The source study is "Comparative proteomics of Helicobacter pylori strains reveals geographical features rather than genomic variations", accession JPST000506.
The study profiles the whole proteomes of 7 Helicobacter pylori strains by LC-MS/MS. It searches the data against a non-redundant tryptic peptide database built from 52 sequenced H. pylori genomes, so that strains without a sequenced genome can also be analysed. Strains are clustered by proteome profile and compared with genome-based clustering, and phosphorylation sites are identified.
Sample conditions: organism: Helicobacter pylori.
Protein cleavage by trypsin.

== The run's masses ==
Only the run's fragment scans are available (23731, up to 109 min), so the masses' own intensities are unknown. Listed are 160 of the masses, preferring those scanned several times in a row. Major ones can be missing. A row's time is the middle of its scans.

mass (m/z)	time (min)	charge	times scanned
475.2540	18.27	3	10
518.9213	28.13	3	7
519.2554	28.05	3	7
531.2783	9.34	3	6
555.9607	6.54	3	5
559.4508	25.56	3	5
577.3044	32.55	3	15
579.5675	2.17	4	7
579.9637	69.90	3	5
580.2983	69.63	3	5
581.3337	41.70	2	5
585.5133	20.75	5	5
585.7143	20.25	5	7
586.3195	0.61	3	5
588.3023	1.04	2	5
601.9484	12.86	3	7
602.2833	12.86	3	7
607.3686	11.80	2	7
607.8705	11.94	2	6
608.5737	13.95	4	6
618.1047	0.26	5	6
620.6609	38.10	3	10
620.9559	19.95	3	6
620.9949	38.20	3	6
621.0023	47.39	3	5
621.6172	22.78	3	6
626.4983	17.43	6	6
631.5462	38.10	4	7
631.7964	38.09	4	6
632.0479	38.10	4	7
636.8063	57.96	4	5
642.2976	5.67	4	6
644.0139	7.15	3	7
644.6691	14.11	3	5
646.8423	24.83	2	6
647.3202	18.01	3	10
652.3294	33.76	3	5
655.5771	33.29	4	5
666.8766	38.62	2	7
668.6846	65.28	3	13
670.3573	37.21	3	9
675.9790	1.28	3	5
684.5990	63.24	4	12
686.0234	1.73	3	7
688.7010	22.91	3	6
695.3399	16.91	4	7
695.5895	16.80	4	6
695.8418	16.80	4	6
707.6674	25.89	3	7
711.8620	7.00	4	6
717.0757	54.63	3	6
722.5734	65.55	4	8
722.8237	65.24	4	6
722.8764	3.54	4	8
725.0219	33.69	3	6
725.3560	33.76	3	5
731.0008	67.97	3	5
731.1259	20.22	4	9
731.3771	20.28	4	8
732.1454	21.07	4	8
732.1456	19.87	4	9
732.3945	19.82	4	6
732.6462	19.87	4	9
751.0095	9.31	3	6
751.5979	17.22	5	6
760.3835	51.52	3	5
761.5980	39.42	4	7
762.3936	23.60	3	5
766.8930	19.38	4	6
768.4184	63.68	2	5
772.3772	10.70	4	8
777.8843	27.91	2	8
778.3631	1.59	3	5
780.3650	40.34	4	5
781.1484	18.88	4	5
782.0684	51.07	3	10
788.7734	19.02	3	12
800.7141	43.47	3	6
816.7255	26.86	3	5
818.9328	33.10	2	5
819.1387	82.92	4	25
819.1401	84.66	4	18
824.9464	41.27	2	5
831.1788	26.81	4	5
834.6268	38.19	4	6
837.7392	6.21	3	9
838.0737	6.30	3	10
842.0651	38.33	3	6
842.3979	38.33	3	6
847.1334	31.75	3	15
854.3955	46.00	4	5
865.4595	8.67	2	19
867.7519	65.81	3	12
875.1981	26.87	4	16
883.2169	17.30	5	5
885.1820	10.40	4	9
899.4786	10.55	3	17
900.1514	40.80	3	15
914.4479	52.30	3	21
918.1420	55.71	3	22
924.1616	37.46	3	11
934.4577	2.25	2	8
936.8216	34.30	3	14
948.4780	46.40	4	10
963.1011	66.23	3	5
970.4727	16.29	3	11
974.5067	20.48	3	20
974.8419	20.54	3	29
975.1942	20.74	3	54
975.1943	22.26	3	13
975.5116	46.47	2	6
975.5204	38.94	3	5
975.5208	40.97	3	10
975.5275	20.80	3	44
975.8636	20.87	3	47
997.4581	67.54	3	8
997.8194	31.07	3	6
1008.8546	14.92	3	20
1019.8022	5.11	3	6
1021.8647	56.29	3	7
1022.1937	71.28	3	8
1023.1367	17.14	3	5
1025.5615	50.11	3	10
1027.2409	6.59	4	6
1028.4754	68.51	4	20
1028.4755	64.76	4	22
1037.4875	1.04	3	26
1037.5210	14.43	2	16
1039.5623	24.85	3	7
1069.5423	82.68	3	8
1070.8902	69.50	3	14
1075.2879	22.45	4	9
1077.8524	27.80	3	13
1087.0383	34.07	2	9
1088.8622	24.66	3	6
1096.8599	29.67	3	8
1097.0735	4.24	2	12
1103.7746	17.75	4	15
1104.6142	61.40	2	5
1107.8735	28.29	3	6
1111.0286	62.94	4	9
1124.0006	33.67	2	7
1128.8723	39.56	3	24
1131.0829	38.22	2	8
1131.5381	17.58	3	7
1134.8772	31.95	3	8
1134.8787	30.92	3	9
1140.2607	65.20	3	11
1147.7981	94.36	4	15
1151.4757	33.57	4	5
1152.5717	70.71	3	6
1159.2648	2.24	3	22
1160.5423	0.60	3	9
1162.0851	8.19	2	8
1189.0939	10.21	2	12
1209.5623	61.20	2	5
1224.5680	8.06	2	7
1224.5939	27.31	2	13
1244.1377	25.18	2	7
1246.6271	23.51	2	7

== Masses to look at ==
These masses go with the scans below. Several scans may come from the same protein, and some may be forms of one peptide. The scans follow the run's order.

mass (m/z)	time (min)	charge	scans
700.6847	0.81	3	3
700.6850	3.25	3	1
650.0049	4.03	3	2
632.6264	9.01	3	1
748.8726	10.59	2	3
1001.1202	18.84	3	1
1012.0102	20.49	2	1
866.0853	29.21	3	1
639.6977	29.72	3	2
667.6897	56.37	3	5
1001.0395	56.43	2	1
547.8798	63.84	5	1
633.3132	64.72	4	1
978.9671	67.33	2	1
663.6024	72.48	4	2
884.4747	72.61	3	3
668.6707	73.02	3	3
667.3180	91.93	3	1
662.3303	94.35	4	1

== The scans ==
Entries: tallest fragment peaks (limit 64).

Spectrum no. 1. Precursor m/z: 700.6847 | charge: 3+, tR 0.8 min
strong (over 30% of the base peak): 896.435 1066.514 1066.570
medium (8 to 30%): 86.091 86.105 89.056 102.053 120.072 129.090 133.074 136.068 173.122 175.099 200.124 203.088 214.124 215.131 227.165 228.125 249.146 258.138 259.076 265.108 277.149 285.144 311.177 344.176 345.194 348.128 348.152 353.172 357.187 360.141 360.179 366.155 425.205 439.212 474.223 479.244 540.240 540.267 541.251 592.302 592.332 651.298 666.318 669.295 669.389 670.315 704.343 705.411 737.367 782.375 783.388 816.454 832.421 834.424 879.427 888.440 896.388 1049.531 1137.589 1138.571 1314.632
Peptide candidates: {"TTYLLLEEAGINLETYEK": 0.90}
Marked peaks:
immonium E 102.053
b3-H2O 348.152
y3 439.212
b4 479.244
y4 540.267
b5 592.332
y5-H2O 651.298
b6 705.411
b7-H2O 816.454
y7-NH3 879.427
y7 896.435
y9-NH3 1049.531
y10 1137.589

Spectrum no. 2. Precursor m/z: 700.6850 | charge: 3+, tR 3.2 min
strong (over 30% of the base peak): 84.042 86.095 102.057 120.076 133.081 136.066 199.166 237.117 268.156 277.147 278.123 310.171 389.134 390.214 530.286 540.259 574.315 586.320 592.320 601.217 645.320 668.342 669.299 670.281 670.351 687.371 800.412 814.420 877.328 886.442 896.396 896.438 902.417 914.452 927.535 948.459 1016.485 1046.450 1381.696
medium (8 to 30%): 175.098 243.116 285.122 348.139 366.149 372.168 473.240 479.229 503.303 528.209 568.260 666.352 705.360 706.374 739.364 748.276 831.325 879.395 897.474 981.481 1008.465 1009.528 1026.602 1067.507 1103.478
Peptide candidates: {"TTYLLLEEAGINLETYEK": 0.60}
Marked peaks:
immonium L/I 86.095
y4 540.259
b5-H2O 574.315
y5 669.299
y7-NH3 879.395
y7 896.438
y8 1009.528

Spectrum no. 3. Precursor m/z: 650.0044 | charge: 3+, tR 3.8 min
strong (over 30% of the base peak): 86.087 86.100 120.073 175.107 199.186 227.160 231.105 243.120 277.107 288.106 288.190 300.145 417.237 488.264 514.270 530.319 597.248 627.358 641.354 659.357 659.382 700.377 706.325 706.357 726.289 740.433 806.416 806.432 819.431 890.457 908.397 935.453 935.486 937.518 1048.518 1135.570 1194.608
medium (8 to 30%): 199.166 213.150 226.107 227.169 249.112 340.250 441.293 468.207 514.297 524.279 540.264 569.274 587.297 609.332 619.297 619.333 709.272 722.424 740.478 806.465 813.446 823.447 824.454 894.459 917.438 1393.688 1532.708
Peptide candidates: {"IVSTGELISSAALSMALER": 0.90}
Marked peaks:
y3 417.237
b6 587.297
y5 619.333
b7 700.377
y6 706.357
y7 819.431
y8 890.457
y10 1048.518
y11 1135.570

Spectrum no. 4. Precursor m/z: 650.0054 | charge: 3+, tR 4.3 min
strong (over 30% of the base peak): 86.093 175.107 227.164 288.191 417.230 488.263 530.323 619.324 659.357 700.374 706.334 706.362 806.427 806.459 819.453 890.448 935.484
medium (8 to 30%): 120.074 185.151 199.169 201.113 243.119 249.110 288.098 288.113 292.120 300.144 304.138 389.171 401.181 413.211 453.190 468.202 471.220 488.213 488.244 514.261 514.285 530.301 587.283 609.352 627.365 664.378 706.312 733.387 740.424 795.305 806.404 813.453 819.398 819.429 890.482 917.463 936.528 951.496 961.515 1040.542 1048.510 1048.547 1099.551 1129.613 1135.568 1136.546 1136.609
Same precursor as scan 3. The peaks in common include that scan's b7, y5, y6, y7 and y11.
Peptide candidates: {"IVSTGELISSAALSMALER": 0.90}
Marked peaks:
y5 619.324
b7 700.374
y6 706.362
y7 819.429
y8 890.482
y9 961.515
b11-H2O 1040.542
y10 1048.547
b12 1129.613
y11 1135.568

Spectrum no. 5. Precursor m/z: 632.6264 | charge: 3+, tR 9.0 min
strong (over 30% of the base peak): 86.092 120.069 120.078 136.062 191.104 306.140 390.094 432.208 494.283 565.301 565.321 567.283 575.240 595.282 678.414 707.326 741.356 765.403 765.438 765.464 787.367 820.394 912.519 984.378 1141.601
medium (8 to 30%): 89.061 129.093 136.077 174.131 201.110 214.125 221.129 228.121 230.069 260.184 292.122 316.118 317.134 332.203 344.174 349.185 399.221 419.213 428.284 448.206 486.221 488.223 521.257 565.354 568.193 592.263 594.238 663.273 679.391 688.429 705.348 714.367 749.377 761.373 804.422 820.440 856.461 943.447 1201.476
Peptide candidates: unknown

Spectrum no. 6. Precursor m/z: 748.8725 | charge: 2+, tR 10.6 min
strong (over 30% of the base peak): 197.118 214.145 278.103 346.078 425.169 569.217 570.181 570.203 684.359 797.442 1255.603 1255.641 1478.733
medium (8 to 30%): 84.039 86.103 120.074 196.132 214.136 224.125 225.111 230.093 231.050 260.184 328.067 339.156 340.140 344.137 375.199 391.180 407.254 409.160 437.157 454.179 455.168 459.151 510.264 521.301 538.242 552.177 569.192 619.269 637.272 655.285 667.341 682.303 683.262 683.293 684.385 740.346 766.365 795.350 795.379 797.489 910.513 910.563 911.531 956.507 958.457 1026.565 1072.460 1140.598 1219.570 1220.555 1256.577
Peptide candidates: {"QLDDDIIYNFLK": 0.90}
Marked peaks:
b3-H2O 339.156
b3-NH3 340.140
internal LDD 344.137
internal NFL 375.199
y3 407.254
b4-H2O 454.179
b4-NH3 455.168
y4 521.301
b5-H2O 569.217
b5-NH3 570.203
y5-NH3 667.341
b6-H2O 682.303
y5 684.359
b7-H2O 795.379
y6 797.442
y7 910.513
b8-H2O 958.457
b9-H2O 1072.460
y9 1140.598
y10 1255.603

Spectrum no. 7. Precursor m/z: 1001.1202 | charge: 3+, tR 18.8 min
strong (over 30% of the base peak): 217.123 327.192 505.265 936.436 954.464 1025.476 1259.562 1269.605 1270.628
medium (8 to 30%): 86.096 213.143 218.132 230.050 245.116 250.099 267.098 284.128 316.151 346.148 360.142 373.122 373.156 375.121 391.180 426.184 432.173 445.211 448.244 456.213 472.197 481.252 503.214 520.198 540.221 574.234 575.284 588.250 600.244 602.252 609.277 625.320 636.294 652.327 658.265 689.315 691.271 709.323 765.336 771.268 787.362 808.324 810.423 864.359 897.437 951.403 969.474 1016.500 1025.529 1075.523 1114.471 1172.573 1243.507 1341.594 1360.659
Peptide candidates: {"VLNYYSFENEVVC(cam)DPFAGSGTFGMVAK": 0.90}
Marked peaks:
immonium L/I 86.096
b5-NH3 636.294
y8 810.423
y9 897.437
y18++ 936.436
y10 954.464
y11 1025.529
y12 1172.573
b10 1259.562
y13 1269.605
b11-NH3 1341.594

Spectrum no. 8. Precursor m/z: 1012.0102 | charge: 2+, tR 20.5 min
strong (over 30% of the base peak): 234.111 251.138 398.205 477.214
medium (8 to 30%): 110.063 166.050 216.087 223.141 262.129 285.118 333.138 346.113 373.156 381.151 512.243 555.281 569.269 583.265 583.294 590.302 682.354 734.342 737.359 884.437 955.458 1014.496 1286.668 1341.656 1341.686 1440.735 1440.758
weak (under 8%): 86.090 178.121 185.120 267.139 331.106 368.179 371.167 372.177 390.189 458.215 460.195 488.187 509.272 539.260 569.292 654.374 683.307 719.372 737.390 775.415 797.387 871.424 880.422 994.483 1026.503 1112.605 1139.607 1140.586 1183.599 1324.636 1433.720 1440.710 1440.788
Peptide candidates: {"IHFNAVNTLEFFLSQDK": 0.90}
Marked peaks:
y4-NH3 460.195
y9-NH3++ 555.281
b5 583.294
a6 654.374
b6 682.354
y6-H2O 719.372
y6 737.390
b8-NH3 880.422
y7 884.437
y16++ 955.458
b10 1139.607
b11 1286.668
y11-NH3 1324.636
y11 1341.656
b12 1433.720
y12 1440.735

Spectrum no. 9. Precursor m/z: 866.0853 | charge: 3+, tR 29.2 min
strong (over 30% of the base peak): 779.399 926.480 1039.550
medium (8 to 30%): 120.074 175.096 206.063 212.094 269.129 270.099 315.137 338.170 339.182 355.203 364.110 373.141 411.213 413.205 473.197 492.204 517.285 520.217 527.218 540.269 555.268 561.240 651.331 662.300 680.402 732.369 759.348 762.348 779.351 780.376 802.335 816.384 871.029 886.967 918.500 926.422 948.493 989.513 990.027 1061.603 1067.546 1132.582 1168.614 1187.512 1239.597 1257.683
Peptide candidates: {"VSM(ox)EGVEDRPGIAAEIFGALAEYR": 0.90}
Marked peaks:
b5 520.217
y14-NH3++ 732.369
b15++ 779.351
y7 779.399
y8 926.480
y18++ 989.513
y9 1039.550
y20++ 1067.546
y10 1168.614

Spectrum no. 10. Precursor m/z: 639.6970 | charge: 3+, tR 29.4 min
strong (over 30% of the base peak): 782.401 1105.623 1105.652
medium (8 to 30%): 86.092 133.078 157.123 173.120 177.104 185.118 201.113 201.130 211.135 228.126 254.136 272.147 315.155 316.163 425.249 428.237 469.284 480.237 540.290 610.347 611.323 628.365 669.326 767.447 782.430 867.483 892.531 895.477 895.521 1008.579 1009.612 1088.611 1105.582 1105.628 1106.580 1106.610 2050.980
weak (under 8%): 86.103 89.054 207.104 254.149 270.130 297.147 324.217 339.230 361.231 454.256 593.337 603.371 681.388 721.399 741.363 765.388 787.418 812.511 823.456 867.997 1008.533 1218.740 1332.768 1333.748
Peptide candidates: {"ALSLSLNLPLILEDHLR": 0.90}
Marked peaks:
b3-H2O 254.149
y4 540.290
y5 669.326
b7-H2O 681.388
y6-NH3 765.388
y6 782.430
b9-NH3 892.531
y8 1008.579
y9-NH3 1088.611
y9 1105.628
y10 1218.740
y11 1332.768

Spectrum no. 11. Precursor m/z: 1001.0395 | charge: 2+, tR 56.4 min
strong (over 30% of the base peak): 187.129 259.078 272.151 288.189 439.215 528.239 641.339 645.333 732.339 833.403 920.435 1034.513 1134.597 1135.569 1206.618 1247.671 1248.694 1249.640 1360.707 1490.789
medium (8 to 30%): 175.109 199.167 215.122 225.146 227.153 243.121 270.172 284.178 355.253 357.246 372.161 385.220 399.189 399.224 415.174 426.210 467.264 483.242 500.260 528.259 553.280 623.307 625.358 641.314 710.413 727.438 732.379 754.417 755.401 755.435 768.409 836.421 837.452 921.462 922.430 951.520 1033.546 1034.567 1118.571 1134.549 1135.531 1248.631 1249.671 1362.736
Peptide candidates: {"ILGVEEIITLSTSPMELR": 0.90}
Marked peaks:
internal LGVE 399.224
b6 641.339
y5 645.333
y6 732.379
y7 833.403
y8 920.435
y9 1033.546
y10 1134.597
y11 1247.671

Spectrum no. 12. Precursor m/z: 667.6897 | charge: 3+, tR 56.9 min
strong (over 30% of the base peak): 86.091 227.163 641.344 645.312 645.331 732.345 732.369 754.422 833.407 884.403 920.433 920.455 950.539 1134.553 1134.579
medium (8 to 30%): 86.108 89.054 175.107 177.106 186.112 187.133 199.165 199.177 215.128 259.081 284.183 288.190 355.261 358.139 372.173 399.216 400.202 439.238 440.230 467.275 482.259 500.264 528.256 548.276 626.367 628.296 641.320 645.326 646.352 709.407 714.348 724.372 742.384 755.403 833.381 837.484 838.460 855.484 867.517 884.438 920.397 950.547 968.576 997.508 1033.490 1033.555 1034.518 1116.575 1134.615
Same neutral mass as scan 11, in a different charge state and at about the same time. Shared peaks include scan 11's b6, y5, y6, y7, y8, y9 and y10.
Peptide candidates: {"ILGVEEIITLSTSPMELR": 0.99}
Marked peaks:
a2 199.177
internal PME 358.139
internal EEI 372.173
y4 548.276
b6 641.344
y5 645.331
y6-H2O 714.348
y6 732.369
b7 754.422
y7 833.407
b8 867.517
y8 920.455
b9-H2O 950.547
b9 968.576
y9 1033.555
y10-H2O 1116.575
y10 1134.579

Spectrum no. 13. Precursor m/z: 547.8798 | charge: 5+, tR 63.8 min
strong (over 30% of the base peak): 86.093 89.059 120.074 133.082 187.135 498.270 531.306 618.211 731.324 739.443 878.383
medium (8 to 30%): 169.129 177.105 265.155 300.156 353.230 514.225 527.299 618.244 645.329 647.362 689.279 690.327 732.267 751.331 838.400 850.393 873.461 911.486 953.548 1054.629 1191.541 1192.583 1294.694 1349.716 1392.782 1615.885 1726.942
Peptide candidates: {"REGC(cam)DLFIEAPVFFTTIALGHTIK": 0.60}
Marked peaks:
b6 731.324
y7 739.443
a7 850.393
b7 878.383
y10 1054.629
b10 1191.541
y16-H2O 1726.942

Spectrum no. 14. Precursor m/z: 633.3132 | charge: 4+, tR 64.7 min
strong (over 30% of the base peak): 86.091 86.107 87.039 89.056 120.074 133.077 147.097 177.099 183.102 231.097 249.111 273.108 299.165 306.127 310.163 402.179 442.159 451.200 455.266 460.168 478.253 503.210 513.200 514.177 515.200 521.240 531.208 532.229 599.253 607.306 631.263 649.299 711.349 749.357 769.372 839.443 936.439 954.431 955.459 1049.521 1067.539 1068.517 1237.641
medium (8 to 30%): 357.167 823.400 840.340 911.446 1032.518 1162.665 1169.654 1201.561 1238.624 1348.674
Peptide candidates: no confident match

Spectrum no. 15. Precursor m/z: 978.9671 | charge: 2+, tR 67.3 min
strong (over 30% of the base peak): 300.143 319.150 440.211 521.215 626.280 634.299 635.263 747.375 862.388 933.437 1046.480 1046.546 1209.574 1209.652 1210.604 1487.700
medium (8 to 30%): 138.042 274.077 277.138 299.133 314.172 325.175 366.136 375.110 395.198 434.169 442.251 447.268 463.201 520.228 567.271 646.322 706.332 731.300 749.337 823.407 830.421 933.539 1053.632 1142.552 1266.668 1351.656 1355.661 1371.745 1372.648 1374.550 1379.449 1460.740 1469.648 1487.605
Peptide candidates: {"GILDADYYLADLLSDGDK": 0.90}
Marked peaks:
internal SDGD 375.110
internal YYL 440.211
y5 521.215
b6-H2O 567.271
y6 634.299
y7 747.375
y9 933.437
y10 1046.546
y11 1209.574
y12-NH3 1355.661
y12 1372.648
y13-H2O 1469.648
y13 1487.700

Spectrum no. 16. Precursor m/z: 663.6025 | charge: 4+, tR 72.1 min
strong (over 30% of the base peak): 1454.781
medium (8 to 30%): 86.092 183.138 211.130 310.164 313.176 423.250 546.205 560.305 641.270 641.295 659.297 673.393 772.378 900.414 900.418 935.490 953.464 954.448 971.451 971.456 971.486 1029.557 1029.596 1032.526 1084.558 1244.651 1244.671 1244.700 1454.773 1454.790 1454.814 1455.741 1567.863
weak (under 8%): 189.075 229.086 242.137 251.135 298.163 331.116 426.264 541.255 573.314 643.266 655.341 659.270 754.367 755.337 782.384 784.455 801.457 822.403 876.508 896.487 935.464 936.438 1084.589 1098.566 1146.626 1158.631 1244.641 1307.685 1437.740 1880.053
Peptide candidates: {"DTNNTLIQALIPISQDLQIHIYK": 0.99}
Marked peaks:
y3 423.250
internal PISQD 541.255
b5 546.205
y4 560.305
b6-H2O 641.295
b6 659.297
y5 673.393
b7-H2O 754.367
b7 772.378
y13++ 784.455
y6 801.457
y15++ 876.508
b9-H2O 953.464
b9-NH3 954.448
b9 971.486
y8 1029.557
b10 1084.558
b22-NH3++ 1244.651
y10 1244.671
y12-NH3 1437.740
y12 1454.790
y13 1567.863
y16 1880.053

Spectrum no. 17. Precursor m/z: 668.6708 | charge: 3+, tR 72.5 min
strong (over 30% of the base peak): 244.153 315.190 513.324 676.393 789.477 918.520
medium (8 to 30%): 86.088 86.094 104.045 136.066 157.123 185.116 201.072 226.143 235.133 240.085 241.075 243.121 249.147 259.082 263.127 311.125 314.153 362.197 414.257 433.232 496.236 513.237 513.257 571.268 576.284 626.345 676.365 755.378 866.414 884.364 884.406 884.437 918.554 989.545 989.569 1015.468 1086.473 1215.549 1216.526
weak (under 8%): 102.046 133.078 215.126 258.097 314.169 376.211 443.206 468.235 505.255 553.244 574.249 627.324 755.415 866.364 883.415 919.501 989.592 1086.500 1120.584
Peptide candidates: {"ALEQALEEMAEIYVVAPK": 0.99}
Marked peaks:
immonium L/I 86.094
b3 314.169
internal ALEE 443.206
b5-NH3 496.236
b5 513.257
b6 626.345
y6 676.393
b7 755.378
y7 789.477
b8-H2O 866.414
b8 884.437
y8 918.520
y9 989.569
b9 1015.468
b10 1086.500
y10 1120.584
b11 1215.549

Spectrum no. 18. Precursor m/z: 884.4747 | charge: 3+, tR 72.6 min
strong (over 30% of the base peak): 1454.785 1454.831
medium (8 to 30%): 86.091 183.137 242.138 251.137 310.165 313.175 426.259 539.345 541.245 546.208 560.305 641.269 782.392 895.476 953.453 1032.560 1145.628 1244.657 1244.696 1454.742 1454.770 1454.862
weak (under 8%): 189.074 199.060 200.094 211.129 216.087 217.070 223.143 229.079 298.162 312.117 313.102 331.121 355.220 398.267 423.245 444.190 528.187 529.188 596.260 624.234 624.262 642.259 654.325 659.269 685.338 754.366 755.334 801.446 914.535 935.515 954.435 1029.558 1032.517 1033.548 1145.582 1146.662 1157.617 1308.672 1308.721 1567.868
Same neutral mass as scan 16, at another charge and at about the same time. Shared peaks include that scan's b5, y6, y8, y10, y12 and y13.
Peptide candidates: {"DTNNTLIQALIPISQDLQIHIYK": 0.90}
Marked peaks:
b3 331.121
b5-NH3 529.188
b5 546.208
b6-NH3 642.259
b7-H2O 754.366
y6 801.446
y7 914.535
b9-H2O 953.453
b9-NH3 954.435
y8 1029.558
y9 1157.617
y10 1244.657
y12 1454.785
y13 1567.868

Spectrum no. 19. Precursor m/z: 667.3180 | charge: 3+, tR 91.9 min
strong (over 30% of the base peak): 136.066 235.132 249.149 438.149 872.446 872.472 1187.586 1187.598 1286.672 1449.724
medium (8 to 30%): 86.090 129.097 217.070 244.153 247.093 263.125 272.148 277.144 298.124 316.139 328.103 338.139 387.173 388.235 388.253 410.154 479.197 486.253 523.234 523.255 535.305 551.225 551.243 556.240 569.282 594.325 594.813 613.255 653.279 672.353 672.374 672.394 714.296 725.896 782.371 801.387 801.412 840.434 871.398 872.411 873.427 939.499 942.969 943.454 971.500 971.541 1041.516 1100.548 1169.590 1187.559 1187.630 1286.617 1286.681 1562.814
Peptide candidates: {"(pyro)-QYYIYVSEVAEHFAGLK": 0.99}
Marked peaks:
y4 388.253
a4 523.255
b4 551.243
y6 672.374
b5 714.296
y7 801.412
y8 872.472
y9 971.541
y10 1100.548
y11-H2O 1169.590
y11 1187.598
y12 1286.672
y13 1449.724
y14 1562.814

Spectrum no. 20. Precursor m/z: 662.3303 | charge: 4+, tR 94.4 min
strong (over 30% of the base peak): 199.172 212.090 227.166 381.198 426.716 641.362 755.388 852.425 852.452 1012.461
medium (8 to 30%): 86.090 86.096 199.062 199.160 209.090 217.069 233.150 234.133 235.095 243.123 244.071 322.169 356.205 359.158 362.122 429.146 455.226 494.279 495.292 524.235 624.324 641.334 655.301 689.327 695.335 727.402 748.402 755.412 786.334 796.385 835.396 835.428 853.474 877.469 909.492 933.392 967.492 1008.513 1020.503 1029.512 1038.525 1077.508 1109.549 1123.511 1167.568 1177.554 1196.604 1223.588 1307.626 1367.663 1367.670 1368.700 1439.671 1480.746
Peptide candidates: {"LLESETMELLHAIAENPNFLFSK": 0.60}
Marked peaks:
immonium L/I 86.096
y5-NH3 624.324
y5 641.362
y6 755.412
y7-NH3 835.428
y7 852.452
y18-NH3++ 1029.512
y9-H2O 1077.508
b12 1367.670
b13 1480.746

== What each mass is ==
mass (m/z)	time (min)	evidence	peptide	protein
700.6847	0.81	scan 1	TTYLLLEEAGINLETYEK	NADH-quinone oxidoreductase subunit G (A0A7K1P0K7)
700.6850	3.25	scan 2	TTYLLLEEAGINLETYEK (uncertain)	NADH-quinone oxidoreductase subunit G (A0A7K1P0K7), if the peptide is right
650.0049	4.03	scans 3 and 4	IVSTGELISSAALSMALER	a variant or close relative of lysC
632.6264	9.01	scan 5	unlabelled	-
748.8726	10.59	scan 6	QLDDDIIYNFLK	Methyltransferase (A0AAX0RIA6)
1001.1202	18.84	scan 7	VLNYYSFENEVVC(cam)DPFAGSGTFGMVAK	Methyltransferase (A0AAX0RIA6)
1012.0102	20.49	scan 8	IHFNAVNTLEFFLSQDK	zwf
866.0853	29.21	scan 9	VSM(ox)EGVEDRPGIAAEIFGALAEYR	lysC
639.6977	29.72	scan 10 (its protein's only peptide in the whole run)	ALSLSLNLPLILEDHLR	tsaD (rests on one peptide)
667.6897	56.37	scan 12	ILGVEEIITLSTSPMELR	ureF
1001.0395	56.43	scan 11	ILGVEEIITLSTSPMELR	ureF
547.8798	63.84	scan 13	REGC(cam)DLFIEAPVFFTTIALGHTIK (uncertain)	dnaJ, if the peptide is right
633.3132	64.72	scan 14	unlabelled	-
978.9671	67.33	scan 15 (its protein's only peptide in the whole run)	GILDADYYLADLLSDGDK	Putative CagY like protein (A0A238GWA0) (rests on one peptide)
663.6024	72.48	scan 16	DTNNTLIQALIPISQDLQIHIYK	a variant or close relative of Metalloendopeptidase like protein (A0A377IRH3)
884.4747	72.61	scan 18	DTNNTLIQALIPISQDLQIHIYK	a variant or close relative of Metalloendopeptidase like protein (A0A377IRH3)
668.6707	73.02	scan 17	ALEQALEEMAEIYVVAPK	surE
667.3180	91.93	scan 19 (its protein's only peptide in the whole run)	(pyro)-QYYIYVSEVAEHFAGLK	hugZ (rests on one peptide)
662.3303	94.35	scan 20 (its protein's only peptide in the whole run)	LLESETMELLHAIAENPNFLFSK (uncertain)	cagS, if the peptide is right (rests on one peptide)

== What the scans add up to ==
- Scans 3, 4 and 9: 2 peptides of Aspartokinase (lysC, O25827) or of its close relatives.
- Scans 6 and 7: 2 peptides of Methyltransferase (BB432_03185, A0AAX0RIA6). These scans cover residues 62-73 and 351-377 of its 404 residues.